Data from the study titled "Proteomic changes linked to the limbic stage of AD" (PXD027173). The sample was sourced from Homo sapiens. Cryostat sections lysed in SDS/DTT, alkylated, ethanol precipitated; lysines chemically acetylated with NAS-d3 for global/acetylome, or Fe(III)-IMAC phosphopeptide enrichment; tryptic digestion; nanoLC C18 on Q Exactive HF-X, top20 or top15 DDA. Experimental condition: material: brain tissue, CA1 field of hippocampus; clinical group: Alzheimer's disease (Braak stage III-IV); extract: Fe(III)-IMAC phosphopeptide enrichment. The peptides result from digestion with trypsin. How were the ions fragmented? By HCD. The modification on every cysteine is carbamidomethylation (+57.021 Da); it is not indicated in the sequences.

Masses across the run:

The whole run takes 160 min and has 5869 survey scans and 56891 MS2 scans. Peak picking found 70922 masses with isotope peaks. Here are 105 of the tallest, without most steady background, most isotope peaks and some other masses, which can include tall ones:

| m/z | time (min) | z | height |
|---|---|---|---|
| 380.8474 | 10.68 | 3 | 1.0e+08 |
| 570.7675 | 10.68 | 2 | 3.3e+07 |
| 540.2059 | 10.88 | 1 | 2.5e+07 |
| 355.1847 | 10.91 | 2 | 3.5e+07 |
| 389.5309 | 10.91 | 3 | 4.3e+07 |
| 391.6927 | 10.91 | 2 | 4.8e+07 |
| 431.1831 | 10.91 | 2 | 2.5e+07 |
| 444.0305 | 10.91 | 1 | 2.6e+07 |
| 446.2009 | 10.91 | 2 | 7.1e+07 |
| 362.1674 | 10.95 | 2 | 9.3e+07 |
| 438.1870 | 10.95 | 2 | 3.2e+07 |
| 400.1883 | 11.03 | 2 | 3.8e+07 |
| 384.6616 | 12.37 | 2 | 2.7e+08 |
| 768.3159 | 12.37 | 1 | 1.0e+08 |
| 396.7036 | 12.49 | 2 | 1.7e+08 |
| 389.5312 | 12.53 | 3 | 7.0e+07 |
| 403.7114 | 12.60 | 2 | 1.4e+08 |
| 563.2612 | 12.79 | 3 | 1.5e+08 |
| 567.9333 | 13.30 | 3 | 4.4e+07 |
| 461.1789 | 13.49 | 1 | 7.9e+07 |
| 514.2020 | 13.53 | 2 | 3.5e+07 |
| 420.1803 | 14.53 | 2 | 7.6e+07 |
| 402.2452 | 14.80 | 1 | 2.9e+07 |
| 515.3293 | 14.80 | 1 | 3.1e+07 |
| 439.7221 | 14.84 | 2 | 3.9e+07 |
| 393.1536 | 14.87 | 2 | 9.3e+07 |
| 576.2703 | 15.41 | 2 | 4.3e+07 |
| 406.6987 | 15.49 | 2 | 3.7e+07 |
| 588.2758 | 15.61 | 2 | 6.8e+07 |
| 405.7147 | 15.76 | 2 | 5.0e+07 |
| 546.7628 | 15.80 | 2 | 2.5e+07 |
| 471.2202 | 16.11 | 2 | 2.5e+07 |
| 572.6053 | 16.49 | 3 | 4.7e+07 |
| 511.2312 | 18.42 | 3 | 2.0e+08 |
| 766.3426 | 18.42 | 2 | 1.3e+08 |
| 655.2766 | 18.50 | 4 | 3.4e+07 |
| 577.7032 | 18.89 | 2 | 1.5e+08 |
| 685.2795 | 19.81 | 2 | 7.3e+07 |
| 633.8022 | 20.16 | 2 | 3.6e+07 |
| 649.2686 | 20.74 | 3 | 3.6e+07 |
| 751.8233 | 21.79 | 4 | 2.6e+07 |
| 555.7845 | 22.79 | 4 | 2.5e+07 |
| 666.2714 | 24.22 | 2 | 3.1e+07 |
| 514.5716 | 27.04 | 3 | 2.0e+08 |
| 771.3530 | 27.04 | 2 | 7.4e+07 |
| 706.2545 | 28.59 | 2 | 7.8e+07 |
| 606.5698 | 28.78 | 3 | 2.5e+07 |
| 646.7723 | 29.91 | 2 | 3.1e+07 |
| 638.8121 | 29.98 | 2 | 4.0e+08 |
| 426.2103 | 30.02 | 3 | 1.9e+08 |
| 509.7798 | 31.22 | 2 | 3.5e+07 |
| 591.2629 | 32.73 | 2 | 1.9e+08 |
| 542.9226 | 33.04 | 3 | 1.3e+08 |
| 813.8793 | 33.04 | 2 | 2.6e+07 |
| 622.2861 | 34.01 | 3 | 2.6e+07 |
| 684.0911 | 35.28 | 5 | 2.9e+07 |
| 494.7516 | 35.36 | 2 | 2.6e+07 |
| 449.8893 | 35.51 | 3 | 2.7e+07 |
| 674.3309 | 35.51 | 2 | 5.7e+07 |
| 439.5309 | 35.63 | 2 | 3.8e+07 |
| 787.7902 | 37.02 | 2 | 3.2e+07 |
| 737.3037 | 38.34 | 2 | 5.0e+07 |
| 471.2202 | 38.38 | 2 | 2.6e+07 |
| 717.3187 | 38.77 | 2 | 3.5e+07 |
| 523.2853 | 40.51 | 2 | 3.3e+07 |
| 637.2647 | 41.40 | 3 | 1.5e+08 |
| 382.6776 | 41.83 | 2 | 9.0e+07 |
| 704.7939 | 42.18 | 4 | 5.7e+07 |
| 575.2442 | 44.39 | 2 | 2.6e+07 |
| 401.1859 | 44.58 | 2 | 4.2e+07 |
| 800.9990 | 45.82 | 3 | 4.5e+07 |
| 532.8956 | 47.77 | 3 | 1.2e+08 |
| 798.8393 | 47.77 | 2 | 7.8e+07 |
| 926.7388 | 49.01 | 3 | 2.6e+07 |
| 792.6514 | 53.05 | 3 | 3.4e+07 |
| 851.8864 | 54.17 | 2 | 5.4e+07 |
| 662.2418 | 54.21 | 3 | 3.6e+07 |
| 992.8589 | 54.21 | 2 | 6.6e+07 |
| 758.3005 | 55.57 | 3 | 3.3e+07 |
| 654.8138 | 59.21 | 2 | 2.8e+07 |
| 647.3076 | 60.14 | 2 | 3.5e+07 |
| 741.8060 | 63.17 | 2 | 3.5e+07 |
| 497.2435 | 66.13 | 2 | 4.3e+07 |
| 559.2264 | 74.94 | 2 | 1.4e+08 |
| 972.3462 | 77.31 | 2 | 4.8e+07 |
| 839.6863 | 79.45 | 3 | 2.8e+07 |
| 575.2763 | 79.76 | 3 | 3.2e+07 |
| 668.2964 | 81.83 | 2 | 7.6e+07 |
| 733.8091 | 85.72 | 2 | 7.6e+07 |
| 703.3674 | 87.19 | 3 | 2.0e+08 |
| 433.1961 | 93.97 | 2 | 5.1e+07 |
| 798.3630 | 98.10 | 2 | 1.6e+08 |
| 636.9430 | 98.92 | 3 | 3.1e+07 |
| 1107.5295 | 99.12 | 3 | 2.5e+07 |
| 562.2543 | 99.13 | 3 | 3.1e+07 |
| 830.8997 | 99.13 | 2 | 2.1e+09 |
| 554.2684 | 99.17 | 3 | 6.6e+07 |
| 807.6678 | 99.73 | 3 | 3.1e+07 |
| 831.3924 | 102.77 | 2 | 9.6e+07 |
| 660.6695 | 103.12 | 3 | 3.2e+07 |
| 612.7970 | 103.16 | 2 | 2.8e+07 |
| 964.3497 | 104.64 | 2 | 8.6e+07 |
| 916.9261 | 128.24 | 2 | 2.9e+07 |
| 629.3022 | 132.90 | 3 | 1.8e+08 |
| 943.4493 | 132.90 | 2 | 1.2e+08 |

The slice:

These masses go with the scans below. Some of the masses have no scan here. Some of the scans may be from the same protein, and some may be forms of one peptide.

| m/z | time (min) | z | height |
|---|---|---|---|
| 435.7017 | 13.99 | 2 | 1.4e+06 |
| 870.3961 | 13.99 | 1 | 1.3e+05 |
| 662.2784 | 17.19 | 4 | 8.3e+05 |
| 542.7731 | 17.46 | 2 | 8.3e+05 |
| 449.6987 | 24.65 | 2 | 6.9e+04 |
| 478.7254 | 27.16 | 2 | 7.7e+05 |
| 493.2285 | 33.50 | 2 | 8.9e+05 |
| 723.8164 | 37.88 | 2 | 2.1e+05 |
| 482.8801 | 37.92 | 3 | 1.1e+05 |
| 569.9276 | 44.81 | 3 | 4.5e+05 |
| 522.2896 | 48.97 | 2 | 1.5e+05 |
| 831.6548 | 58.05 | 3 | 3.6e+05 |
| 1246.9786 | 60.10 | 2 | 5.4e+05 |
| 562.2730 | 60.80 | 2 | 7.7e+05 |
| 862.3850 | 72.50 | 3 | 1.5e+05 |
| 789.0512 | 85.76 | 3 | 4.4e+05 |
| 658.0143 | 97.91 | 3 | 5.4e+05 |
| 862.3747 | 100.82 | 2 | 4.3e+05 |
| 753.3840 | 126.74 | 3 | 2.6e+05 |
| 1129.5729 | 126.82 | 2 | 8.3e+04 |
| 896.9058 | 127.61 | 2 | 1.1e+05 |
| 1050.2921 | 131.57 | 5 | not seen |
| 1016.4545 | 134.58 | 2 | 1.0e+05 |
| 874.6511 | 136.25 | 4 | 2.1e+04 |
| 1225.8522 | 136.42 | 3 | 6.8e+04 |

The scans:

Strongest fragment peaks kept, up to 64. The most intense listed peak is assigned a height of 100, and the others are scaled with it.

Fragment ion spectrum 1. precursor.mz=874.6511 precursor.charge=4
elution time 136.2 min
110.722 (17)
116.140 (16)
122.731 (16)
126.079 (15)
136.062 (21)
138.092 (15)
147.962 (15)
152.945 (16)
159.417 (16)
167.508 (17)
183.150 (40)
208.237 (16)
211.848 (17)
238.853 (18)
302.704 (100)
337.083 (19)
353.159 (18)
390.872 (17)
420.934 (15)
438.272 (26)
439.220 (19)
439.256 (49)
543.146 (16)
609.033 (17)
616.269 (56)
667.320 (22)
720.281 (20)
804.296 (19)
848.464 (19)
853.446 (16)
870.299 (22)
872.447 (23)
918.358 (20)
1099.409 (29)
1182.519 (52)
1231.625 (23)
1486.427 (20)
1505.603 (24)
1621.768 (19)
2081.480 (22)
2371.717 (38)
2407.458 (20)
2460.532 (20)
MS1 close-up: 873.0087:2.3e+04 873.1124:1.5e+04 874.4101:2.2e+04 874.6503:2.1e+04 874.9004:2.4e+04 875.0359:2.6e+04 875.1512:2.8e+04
Interpretation: SPPWAGAGGTGAGDPILDPGLGLGPGQASASS[Phospho]PDDGGR, probability 0.45; SPPWAGAGGTGAGDPILDPGLGLGPGQASAS[Phospho]SPDDGGR, probability 0.15; another sequence or form, probability 0.40
Protein: Protein phosphatase 1 regulatory subunit 3F (PPP1R3F, Q6ZSY5), if the peptide is right
Ions assigned, assuming the first: {"616.269": "y6", "667.320": "b7", "870.299": "y8", "1099.409": "y11", "1182.519": "b14"}

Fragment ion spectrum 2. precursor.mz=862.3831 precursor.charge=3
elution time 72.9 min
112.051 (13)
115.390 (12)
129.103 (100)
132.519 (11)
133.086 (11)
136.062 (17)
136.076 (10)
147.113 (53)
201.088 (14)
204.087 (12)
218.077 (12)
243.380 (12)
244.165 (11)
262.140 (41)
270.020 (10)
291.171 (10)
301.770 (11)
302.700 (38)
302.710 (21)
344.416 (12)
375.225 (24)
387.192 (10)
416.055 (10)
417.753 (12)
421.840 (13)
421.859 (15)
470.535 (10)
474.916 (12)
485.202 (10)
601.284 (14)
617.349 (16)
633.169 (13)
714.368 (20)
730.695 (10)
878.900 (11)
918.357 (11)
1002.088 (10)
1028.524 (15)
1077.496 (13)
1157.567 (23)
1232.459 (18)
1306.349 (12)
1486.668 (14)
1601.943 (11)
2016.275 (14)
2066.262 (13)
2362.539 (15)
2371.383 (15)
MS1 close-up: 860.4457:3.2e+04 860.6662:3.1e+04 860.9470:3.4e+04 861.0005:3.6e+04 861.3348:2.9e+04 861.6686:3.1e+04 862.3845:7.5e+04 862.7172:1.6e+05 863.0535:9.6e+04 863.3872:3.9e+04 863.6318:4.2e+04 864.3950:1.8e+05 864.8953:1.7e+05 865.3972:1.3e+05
Interpretation: KVEEDLKADEPSS[Phospho]EESDLEIDK, probability 0.45; KVEEDLKADEPS[Phospho]SEESDLEIDK, probability 0.35; KVEEDLKADEPSSEES[Phospho]DLEIDK, probability 0.05
Protein: Putative protein FAM10A4 (ST13P4, Q8IZP2) (or a close relative)
Ions assigned, assuming the first: {"129.103": "y1-H2O", "147.113": "y1", "262.140": "y2", "375.225": "y3", "601.284": "b5", "617.349": "y5", "714.368": "b6", "1028.524": "b9", "1077.496": "y9", "1157.567": "b10"}

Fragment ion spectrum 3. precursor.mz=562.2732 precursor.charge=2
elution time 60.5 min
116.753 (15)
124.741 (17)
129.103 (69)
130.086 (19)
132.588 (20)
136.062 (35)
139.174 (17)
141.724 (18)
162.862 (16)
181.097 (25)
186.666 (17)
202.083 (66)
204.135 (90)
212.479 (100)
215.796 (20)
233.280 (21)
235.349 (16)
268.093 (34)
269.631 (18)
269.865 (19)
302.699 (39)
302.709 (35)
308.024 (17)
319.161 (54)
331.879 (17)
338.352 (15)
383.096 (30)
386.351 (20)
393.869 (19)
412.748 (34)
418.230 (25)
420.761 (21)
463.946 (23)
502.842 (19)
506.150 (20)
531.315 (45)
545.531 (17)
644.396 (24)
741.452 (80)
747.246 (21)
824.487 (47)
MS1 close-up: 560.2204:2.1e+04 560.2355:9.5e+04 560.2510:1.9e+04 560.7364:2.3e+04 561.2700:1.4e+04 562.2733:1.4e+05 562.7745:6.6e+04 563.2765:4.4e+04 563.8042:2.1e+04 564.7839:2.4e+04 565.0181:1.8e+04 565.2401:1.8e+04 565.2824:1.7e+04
Interpretation: SNT[Phospho]PILVDGK, probability 0.99
Protein: Glucose-6-phosphate isomerase (GPI, P06744)
Ions assigned: {"129.103": "y1-H2O", "130.086": "y1-NH3", "202.083": "b2", "204.135": "y2", "319.161": "y3", "383.096": "b3", "412.748": "y8-H3PO4(2+)", "418.230": "y4", "531.315": "y5", "644.396": "y6", "741.452": "y7", "824.487": "y8-H3PO4"}

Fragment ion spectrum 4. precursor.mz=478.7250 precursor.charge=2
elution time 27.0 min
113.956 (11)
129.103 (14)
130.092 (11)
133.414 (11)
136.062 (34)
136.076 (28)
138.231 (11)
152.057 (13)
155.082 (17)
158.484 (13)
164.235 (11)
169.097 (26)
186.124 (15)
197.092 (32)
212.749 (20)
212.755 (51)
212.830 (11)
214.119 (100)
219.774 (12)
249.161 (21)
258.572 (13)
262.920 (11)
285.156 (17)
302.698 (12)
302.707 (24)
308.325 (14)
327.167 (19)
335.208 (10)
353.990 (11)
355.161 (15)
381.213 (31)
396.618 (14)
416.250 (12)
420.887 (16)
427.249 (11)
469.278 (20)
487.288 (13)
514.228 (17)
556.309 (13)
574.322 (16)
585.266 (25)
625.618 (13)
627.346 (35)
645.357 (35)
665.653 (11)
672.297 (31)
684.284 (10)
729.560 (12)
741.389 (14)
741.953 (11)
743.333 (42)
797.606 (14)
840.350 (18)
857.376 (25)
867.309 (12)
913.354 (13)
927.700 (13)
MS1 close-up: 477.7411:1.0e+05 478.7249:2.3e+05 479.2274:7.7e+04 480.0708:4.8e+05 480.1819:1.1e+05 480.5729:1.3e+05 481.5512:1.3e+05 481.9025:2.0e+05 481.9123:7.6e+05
Interpretation: VNASASS[Phospho]LK, probability 0.60; VNASAS[Phospho]SLK, probability 0.40
Protein: Fascin (FSCN1, Q16658)
Ions assigned, assuming the first: {"129.103": "y1-H2O", "186.124": "a2", "197.092": "b2-NH3", "214.119": "b2", "285.156": "b3", "355.161": "b4-NH3", "416.250": "y4-H3PO4", "487.288": "y5-H3PO4", "514.228": "y4", "574.322": "y6-H3PO4", "585.266": "y5", "645.357": "y7-H3PO4", "672.297": "y6", "743.333": "y7", "840.350": "y8-NH3", "857.376": "y8"}

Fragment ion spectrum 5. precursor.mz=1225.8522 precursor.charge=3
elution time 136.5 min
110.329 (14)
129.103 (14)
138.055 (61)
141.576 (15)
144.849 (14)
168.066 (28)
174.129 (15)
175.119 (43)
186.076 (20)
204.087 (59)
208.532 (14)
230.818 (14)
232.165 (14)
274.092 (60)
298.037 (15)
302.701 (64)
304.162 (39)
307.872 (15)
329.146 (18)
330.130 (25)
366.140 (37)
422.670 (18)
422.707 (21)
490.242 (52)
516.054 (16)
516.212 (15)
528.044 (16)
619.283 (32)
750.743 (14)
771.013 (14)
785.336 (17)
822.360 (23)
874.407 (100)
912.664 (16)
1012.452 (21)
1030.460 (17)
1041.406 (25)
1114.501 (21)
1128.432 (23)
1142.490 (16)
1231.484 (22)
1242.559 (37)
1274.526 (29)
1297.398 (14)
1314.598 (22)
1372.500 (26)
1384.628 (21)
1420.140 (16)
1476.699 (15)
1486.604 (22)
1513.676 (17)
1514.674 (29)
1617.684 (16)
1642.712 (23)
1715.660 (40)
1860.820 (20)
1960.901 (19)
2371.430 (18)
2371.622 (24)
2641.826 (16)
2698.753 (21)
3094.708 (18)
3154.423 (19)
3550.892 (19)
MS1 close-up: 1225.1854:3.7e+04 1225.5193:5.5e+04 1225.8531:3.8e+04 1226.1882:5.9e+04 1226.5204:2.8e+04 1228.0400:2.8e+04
Interpretation: no peptide assigned

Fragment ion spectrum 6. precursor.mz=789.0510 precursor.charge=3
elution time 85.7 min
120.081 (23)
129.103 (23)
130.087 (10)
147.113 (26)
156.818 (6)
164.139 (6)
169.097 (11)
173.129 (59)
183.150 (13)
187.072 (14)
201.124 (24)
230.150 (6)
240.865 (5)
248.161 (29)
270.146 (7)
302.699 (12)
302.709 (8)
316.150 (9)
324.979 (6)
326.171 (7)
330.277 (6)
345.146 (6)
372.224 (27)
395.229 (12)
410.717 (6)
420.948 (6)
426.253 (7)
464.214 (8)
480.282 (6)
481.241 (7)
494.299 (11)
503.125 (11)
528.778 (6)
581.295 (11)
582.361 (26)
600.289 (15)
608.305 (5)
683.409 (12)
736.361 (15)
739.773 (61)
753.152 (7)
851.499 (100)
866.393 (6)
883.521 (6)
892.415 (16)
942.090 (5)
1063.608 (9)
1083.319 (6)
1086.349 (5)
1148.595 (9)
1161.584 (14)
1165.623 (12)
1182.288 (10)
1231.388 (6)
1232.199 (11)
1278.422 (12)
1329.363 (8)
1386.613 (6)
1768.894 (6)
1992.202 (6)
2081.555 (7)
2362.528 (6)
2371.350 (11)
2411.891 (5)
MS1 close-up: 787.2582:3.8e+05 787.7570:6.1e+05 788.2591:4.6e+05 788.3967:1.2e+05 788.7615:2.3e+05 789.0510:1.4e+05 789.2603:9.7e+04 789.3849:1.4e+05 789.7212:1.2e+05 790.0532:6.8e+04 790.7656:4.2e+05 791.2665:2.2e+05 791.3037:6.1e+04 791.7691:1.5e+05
Interpretation: TPGPPSAQSS[Phospho]PIDAQPATPLPQK, probability 0.75; TPGPPSAQS[Phospho]SPIDAQPATPLPQK, probability 0.15
Protein: Synaptojanin-1 (SYNJ1, O43426)
Ions assigned, assuming the first: {"129.103": "y1-H2O", "130.087": "y1-NH3", "147.113": "y1", "270.146": "internal PAT", "326.171": "internal PID", "372.224": "y3", "426.253": "y8(2+)", "480.282": "internal PATPL", "481.241": "internal PPSAQ", "582.361": "y5", "608.305": "b7", "683.409": "y6", "736.361": "b8", "851.499": "y8", "892.415": "b10-H3PO4", "1148.595": "y11-NH3", "1165.623": "y11"}

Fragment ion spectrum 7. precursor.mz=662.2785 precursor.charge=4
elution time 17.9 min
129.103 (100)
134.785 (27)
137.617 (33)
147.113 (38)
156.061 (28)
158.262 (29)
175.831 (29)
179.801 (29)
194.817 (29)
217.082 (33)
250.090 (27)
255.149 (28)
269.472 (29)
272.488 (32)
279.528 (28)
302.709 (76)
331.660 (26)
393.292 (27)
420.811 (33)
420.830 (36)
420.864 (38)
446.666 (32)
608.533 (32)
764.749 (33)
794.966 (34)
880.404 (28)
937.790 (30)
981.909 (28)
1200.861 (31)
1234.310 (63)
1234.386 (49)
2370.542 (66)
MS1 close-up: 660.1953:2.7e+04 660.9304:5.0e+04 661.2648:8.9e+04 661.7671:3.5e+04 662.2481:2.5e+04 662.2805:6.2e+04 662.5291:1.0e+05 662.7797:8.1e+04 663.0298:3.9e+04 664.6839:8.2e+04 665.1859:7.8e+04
Interpretation: not identified

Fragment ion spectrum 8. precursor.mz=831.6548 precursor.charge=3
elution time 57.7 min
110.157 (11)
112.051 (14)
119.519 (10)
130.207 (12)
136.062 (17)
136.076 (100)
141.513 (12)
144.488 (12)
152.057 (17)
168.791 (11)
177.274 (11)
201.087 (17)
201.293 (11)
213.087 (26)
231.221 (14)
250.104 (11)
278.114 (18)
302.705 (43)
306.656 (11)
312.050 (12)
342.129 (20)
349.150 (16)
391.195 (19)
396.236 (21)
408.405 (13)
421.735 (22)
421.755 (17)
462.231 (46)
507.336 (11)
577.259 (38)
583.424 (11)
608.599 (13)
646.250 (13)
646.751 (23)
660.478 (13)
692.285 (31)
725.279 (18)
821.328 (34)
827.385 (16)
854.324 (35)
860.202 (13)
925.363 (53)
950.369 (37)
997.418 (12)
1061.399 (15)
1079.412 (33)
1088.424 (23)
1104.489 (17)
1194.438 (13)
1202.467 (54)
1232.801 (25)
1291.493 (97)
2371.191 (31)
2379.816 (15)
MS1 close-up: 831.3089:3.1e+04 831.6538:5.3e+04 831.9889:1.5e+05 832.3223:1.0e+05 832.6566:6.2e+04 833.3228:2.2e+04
Interpretation: RAS[Phospho]VCAEAYNPDEEEDDAESR, probability 0.99
Protein: cAMP-dependent protein kinase type II-beta regulatory subunit (PRKAR2B, P31323)
Ions assigned: {"136.076": "imm(Y)", "201.087": "internal AE", "213.087": "internal PD", "278.114": "internal YN", "342.129": "internal PDE", "349.150": "internal AYN", "391.195": "y3", "396.236": "b4-H3PO4", "462.231": "y4", "577.259": "y5", "646.250": "y11(2+)", "692.285": "y6", "725.279": "b6", "821.328": "y7", "827.385": "b8-H3PO4", "854.324": "b7", "925.363": "b8", "950.369": "y8", "1061.399": "y9-H2O", "1079.412": "y9", "1088.424": "b9", "1104.489": "b10-H3PO4", "1194.438": "y10", "1202.467": "b10", "1291.493": "y11"}

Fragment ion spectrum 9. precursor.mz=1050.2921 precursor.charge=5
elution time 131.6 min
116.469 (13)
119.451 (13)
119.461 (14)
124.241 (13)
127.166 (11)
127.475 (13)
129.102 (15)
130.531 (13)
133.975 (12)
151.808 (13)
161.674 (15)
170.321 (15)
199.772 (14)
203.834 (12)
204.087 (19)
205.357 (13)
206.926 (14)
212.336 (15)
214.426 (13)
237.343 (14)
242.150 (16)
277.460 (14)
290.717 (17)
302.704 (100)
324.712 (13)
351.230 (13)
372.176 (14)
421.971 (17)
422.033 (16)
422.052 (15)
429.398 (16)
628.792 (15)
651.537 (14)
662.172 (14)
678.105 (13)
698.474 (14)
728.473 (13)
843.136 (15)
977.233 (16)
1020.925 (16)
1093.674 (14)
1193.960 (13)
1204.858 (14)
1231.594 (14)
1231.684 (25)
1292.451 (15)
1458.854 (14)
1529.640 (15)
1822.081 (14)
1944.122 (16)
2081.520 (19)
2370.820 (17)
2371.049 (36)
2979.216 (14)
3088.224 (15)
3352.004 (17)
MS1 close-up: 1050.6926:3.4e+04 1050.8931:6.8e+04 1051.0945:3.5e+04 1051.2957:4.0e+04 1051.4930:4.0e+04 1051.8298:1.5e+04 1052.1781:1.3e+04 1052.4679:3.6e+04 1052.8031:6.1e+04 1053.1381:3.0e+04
Interpretation: unidentified

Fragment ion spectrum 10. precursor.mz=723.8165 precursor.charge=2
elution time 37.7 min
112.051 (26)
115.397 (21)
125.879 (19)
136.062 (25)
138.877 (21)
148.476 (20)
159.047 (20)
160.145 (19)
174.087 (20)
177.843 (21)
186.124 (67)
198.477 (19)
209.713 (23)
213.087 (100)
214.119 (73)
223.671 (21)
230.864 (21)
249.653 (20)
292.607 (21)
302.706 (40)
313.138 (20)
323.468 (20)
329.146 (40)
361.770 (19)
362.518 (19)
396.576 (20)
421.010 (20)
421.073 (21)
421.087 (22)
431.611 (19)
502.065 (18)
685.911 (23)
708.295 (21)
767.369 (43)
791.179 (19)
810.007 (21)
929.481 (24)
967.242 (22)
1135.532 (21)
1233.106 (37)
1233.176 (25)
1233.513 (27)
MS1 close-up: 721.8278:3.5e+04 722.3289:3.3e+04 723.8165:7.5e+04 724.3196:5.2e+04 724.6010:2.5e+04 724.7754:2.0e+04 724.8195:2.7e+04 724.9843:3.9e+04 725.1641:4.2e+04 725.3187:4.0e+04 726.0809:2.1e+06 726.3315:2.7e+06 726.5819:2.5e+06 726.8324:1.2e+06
Interpretation: NVDLAS[Phospho]PEEHQK, probability 0.90
Protein: Protein PALS1 (PALS1, Q8N3R9)
Ions assigned: {"186.124": "a2", "214.119": "b2", "329.146": "b3", "767.369": "y6", "1135.532": "y10-H3PO4", "1233.513": "y10"}

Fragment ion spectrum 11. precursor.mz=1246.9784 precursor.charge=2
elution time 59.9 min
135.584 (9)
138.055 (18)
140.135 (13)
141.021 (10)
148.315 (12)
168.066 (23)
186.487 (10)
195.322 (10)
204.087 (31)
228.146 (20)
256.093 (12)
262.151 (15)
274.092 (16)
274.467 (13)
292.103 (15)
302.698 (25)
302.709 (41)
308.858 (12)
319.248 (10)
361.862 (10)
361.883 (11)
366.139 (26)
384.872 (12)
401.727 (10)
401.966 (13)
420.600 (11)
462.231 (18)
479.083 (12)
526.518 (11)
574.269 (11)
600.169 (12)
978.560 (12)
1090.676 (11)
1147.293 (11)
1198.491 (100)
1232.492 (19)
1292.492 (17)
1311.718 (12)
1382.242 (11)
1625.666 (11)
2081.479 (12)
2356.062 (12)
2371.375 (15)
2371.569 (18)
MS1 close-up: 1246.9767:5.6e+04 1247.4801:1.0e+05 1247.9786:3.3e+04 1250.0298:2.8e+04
Interpretation: RASVCAEAY[Phospho]NPDEEEDDAESR, probability 0.50; RAS[Phospho]VCAEAYNPDEEEDDAESR, probability 0.10; another sequence or form, probability 0.40
Protein: cAMP-dependent protein kinase type II-beta regulatory subunit (PRKAR2B, P31323), if the peptide is right
Ions assigned, assuming the first: {"228.146": "b2", "262.151": "y2", "462.231": "y4", "574.269": "b5"}

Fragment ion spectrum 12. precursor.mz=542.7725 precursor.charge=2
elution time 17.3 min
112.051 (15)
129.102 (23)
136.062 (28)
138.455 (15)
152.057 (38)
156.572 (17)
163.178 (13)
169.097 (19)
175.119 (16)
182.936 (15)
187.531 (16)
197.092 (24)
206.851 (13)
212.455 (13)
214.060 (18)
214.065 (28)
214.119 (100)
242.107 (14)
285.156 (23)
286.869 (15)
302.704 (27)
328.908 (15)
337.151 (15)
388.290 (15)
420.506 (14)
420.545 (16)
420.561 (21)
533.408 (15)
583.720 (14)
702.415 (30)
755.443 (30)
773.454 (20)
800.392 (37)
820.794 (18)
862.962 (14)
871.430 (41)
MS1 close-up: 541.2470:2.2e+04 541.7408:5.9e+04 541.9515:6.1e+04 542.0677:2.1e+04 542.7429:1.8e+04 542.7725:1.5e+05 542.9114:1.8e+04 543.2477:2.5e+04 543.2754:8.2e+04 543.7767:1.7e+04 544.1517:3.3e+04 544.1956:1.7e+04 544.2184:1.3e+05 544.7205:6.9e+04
Interpretation: VNASASS[Phospho]LKK, probability 0.50; VNASAS[Phospho]SLKK, probability 0.35; another sequence or form, probability 0.15
Protein: Fascin (FSCN1, Q16658)
Ions assigned, assuming the first: {"129.102": "y1-H2O", "197.092": "b2-NH3", "214.119": "b2", "285.156": "b3", "388.290": "y3", "702.415": "y7-H3PO4", "773.454": "y8-H3PO4", "800.392": "y7", "871.430": "y8"}

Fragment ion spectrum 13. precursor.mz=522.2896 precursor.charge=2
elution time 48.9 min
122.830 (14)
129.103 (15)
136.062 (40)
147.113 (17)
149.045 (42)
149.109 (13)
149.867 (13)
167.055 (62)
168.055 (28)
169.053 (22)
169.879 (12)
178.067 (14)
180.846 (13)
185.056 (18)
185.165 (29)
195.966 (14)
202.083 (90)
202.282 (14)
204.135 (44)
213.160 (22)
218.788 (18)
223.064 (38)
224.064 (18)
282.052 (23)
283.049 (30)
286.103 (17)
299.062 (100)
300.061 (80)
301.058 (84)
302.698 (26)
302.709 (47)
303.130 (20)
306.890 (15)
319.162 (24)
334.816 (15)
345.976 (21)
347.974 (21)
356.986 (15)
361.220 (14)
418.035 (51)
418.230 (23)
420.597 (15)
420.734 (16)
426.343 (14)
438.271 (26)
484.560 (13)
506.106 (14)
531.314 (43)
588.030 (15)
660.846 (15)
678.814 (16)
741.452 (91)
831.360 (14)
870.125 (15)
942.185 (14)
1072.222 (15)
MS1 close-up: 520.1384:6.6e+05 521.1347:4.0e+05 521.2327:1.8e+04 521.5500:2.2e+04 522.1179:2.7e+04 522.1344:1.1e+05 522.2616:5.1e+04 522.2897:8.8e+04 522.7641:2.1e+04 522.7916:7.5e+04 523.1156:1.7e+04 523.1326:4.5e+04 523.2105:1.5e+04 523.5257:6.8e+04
Compared with scan 3, the neutral mass is about 79.97 Da lighter. The peaks in common include scan 3's b2, y2, y3, y4, y5 and y7. Shifted by that mass: that scan's b3 to 303.130.
Interpretation: SNTPILVDGK, probability 0.99
Protein: Glucose-6-phosphate isomerase (GPI, P06744)
Ions assigned: {"129.103": "y1-H2O", "147.113": "y1", "185.056": "b2-NH3", "202.083": "b2", "204.135": "y2", "286.103": "b3-NH3", "303.130": "b3", "319.162": "y3", "418.230": "y4", "531.314": "y5", "741.452": "y7"}

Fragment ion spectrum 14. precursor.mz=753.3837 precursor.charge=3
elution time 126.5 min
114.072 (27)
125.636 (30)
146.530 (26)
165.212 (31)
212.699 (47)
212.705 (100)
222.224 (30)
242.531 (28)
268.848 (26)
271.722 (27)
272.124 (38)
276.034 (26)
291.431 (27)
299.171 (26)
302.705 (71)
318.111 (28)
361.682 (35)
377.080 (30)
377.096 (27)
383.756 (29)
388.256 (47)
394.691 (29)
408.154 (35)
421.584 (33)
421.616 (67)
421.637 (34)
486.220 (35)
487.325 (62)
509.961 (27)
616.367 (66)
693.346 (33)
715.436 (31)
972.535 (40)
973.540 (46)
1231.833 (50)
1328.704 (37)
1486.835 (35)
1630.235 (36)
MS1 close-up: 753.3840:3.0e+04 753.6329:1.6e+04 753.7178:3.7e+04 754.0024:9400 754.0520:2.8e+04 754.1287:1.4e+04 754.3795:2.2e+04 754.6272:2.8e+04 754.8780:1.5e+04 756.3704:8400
Interpretation: EAALTSEEVGADLEQVEVLQK, probability 0.90
Protein: Spectrin alpha chain, non-erythrocytic 1 (SPTAN1, Q13813)
Ions assigned: {"272.124": "b3", "388.256": "y3", "486.220": "internal DLEQ", "487.325": "y4", "616.367": "y5", "715.436": "y6", "972.535": "y8", "973.540": "y8 iso1", "1328.704": "y12"}

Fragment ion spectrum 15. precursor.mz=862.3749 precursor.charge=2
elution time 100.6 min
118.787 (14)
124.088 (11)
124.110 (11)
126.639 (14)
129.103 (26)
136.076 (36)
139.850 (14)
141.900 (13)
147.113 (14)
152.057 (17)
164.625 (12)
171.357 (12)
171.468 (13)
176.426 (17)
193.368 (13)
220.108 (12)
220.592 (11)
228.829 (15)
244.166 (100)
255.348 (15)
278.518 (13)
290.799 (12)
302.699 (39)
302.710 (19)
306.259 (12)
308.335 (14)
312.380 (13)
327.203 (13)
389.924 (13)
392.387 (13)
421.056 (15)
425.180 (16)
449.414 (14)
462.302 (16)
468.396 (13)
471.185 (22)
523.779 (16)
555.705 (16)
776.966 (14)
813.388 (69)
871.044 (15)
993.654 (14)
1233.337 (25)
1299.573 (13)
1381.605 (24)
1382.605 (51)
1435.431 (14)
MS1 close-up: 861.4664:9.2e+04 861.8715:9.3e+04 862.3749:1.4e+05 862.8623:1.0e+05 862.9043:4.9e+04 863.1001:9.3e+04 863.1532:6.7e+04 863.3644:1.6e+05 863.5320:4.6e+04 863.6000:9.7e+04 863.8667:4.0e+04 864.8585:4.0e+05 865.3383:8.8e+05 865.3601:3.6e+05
Interpretation: KCIFMSETQSSPT[Phospho]K, probability 0.35; another sequence or form, probability 0.65
Protein: E3 SUMO-protein ligase PIAS2 (PIAS2, O75928), if the peptide is right
Ions assigned: {"129.103": "y1-H2O", "147.113": "y1", "327.203": "y3-H3PO4", "425.180": "y3", "813.388": "precursor-H3PO4(2+)", "1299.573": "b11"}

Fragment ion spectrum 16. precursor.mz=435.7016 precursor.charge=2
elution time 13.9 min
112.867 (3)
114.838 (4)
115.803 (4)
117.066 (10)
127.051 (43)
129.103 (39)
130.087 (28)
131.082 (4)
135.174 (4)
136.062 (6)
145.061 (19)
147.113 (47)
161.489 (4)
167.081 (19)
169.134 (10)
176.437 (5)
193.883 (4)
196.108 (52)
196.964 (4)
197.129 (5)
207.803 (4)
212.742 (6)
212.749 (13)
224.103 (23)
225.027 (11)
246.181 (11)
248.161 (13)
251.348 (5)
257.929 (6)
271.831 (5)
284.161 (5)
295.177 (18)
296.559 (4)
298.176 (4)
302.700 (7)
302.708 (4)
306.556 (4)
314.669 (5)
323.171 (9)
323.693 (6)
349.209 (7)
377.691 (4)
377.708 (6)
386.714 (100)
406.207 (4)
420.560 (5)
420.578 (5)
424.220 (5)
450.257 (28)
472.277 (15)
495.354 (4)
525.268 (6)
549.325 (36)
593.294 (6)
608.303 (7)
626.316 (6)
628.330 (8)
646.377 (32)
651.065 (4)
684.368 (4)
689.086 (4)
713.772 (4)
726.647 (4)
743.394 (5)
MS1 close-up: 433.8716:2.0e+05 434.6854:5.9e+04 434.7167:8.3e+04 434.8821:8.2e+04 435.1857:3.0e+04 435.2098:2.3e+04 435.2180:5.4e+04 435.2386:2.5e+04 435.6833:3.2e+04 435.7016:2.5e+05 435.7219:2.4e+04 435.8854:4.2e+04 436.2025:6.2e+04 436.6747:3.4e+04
Interpretation: GS[Phospho]PVTTTK, probability 0.99
Protein: G protein-regulated inducer of neurite outgrowth 1 (GPRIN1, Q7Z2K8)
Ions assigned: {"127.051": "b2-H3PO4", "129.103": "y1-H2O", "130.087": "y1-NH3", "147.113": "y1", "169.134": "internal PV-CO", "197.129": "internal PV", "224.103": "b3-H3PO4", "225.027": "b2", "248.161": "y2", "298.176": "internal PVT", "323.171": "b4-H3PO4", "323.693": "y6(2+)", "349.209": "y3", "386.714": "precursor-H3PO4(2+)", "424.220": "b5-H3PO4", "450.257": "y4", "525.268": "b6-H3PO4", "549.325": "y5", "626.316": "b7-H3PO4", "646.377": "y6"}

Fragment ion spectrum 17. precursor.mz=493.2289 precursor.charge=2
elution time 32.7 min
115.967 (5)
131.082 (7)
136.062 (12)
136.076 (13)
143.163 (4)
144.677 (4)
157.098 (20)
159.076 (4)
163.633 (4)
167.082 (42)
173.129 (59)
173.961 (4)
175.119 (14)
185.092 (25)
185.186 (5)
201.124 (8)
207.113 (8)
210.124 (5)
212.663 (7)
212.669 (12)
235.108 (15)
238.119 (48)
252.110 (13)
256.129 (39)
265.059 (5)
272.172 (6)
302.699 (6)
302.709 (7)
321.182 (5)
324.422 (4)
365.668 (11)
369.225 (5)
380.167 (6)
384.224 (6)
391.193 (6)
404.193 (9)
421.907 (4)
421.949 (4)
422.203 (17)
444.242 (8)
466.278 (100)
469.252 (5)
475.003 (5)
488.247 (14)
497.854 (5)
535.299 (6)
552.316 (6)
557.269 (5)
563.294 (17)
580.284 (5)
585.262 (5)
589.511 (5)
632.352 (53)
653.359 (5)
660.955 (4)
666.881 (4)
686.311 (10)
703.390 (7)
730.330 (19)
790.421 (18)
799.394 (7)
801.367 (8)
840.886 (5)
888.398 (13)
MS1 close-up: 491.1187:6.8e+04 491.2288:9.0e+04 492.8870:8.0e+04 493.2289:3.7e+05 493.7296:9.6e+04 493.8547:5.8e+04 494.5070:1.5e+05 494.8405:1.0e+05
Interpretation: PSAPS[Phospho]PPPR, probability 0.99
Protein: LysM and putative peptidoglycan-binding domain-containing protein 2 (LYSMD2, Q8IV50)
Ions assigned: {"131.082": "internal SA-CO", "157.098": "a2", "159.076": "internal SA", "167.082": "b2-H2O", "175.119": "y1", "185.092": "b2", "238.119": "b3-H2O", "256.129": "b3", "265.059": "internal PS[Phospho]", "272.172": "y2", "365.668": "y6(2+)", "369.225": "y3", "422.203": "b5-H3PO4", "444.242": "precursor-H3PO4(2+)", "466.278": "y4", "535.299": "y5-H3PO4", "632.352": "y6-H3PO4", "703.390": "y7-H3PO4", "730.330": "y6", "790.421": "y8-H3PO4", "801.367": "y7", "888.398": "y8"}

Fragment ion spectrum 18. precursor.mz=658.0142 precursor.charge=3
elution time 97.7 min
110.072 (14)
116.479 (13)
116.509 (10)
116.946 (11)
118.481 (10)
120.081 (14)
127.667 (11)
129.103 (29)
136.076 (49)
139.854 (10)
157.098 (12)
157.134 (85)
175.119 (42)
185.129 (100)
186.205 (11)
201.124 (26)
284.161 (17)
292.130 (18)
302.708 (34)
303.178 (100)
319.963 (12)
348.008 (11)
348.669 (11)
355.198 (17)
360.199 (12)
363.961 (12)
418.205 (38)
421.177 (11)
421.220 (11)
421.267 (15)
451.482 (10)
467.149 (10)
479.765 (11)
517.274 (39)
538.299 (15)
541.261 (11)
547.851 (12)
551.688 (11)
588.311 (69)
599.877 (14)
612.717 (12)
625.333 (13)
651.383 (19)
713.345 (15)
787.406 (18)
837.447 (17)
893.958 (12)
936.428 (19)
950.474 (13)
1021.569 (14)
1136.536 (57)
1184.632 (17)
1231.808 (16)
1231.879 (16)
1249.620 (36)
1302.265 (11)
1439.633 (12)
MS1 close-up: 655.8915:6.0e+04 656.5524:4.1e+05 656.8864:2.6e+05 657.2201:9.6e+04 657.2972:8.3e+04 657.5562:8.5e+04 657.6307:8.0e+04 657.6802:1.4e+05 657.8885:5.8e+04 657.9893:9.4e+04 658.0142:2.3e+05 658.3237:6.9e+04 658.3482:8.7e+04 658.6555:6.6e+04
Interpretation: unassigned
Part of the spectrum fits: LASTLVHLGEYQAAVDGAR, charge 3, m/z 657.68; its peaks: y1 175.119, b2 185.129, y3 303.178, y4 418.205, y5 517.274, y6 588.311, y8 787.406, y9 950.474, b10 1021.569, y11 1136.536, b11 1184.632, y12 1249.620

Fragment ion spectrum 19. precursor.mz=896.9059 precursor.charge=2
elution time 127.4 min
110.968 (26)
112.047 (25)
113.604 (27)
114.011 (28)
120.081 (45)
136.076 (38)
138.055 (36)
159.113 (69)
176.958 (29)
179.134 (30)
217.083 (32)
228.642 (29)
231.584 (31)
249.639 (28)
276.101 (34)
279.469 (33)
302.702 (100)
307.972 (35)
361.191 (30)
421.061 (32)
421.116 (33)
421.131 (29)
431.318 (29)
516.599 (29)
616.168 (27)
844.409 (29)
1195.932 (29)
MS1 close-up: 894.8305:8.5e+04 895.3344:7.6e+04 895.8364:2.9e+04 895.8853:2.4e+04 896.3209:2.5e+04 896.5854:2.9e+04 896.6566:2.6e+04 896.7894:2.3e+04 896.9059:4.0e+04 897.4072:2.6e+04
Interpretation: no confident match

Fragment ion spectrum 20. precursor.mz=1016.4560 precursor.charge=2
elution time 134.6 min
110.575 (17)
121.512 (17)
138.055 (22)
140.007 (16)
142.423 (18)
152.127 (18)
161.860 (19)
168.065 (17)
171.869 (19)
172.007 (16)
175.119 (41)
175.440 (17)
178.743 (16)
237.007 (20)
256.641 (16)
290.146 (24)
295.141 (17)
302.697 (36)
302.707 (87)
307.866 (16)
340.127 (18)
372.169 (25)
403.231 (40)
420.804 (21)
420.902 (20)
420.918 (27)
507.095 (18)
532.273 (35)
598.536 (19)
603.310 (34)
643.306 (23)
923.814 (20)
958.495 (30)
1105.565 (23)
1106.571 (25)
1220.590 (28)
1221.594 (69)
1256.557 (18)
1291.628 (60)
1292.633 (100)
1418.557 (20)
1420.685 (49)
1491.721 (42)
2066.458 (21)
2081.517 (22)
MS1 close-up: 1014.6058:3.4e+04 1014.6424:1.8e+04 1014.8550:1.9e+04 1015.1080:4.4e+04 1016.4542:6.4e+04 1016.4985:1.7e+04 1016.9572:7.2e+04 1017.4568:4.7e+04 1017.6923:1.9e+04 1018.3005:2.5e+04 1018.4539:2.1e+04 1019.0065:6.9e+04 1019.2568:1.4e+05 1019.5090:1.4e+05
Interpretation: SSLS[Phospho]SAQADFNQLAELDR, probability 0.35; SSLSS[Phospho]AQADFNQLAELDR, probability 0.30; S[Phospho]SLSSAQADFNQLAELDR, probability 0.20; SS[Phospho]LSSAQADFNQLAELDR, probability 0.10
Protein: Spectrin alpha chain, non-erythrocytic 1 (SPTAN1, Q13813)
Ions assigned, assuming the first: {"175.119": "y1", "290.146": "y2", "403.231": "y3", "532.273": "y4", "603.310": "y5", "643.306": "b7-H3PO4", "958.495": "y8", "1105.565": "y9", "1106.571": "y9 iso1", "1220.590": "y10", "1291.628": "y11"}

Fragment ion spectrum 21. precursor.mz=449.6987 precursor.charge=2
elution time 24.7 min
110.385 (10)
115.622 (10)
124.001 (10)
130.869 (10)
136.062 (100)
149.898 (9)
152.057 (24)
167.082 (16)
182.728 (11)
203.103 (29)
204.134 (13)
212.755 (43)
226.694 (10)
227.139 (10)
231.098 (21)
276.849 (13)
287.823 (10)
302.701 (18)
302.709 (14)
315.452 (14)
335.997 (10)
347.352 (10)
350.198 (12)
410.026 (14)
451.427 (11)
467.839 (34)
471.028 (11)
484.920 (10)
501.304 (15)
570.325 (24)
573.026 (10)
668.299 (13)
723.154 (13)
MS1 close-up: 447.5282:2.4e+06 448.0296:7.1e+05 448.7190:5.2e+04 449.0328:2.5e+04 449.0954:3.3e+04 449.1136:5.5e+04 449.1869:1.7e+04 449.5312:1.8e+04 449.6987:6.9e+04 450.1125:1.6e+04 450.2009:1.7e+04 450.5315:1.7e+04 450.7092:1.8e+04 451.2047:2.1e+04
Interpretation: TES[Phospho]PSLGK, probability 0.90
Protein: G protein-regulated inducer of neurite outgrowth 1 (GPRIN1, Q7Z2K8)
Ions assigned: {"203.103": "a2", "204.134": "y2", "231.098": "b2", "501.304": "y5", "570.325": "y6-H3PO4", "668.299": "y6"}

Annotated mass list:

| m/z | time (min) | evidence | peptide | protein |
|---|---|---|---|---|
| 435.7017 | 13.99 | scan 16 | GS[Phospho]PVTTTK | GPRIN1 |
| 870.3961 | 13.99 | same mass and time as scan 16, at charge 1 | GS[Phospho]PVTTTK | GPRIN1 |
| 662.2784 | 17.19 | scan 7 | unknown | - |
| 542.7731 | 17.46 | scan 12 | VNASASS[Phospho]LKK (site uncertain) | FSCN1 |
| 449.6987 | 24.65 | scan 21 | TES[Phospho]PSLGK | GPRIN1 |
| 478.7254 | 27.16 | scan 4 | VNASASS[Phospho]LK (site uncertain) | FSCN1 |
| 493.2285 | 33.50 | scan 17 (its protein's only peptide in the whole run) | PSAPS[Phospho]PPPR | LYSMD2 (rests on one peptide) |
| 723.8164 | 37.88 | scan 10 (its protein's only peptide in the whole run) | NVDLAS[Phospho]PEEHQK | PALS1 (rests on one peptide) |
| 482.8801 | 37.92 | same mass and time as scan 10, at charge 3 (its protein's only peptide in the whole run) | NVDLAS[Phospho]PEEHQK | PALS1 (rests on one peptide) |
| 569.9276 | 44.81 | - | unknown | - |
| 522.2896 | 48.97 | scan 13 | SNTPILVDGK | GPI |
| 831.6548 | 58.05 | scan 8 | RAS[Phospho]VCAEAYNPDEEEDDAESR | PRKAR2B |
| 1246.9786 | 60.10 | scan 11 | RASVCAEAY[Phospho]NPDEEEDDAESR (only a guess) | PRKAR2B, if the peptide is right |
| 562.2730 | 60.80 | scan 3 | SNT[Phospho]PILVDGK | GPI |
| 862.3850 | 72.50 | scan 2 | KVEEDLKADEPSS[Phospho]EESDLEIDK (site uncertain) | ST13P4 (or a close relative) |
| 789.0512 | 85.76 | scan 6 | TPGPPSAQSS[Phospho]PIDAQPATPLPQK (site uncertain) | SYNJ1 |
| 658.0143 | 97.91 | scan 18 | unknown | - |
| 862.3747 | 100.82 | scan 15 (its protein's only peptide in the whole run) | KCIFMSETQSSPT[Phospho]K (only a guess) | PIAS2, if the peptide is right (rests on one peptide) |
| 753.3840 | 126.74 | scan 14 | EAALTSEEVGADLEQVEVLQK | SPTAN1 |
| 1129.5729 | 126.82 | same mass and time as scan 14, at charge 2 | EAALTSEEVGADLEQVEVLQK | SPTAN1 |
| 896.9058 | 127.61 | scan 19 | unknown | - |
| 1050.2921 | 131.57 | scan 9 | unknown | - |
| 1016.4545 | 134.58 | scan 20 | SSLS[Phospho]SAQADFNQLAELDR (site uncertain) | SPTAN1 |
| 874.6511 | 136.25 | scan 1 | SPPWAGAGGTGAGDPILDPGLGLGPGQASASS[Phospho]PDDGGR (only a guess) | PPP1R3F, if the peptide is right |
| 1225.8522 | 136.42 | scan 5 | unknown | - |

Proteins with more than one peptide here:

- Scans 4 and 12: 2 peptides of Fascin (FSCN1, Q16658). These scans cover residues 33-42 of its 493 residues.
- Scans 14 and 20: 2 peptides of Spectrin alpha chain, non-erythrocytic 1 (SPTAN1, Q13813). These scans cover residues 1111-1131 and 2138-2155 of its 2472 residues.
- Scans 16 and 21: 2 peptides of G protein-regulated inducer of neurite outgrowth 1 (GPRIN1, Q7Z2K8). These scans cover residues 614-621 and 702-709 of its 1008 residues.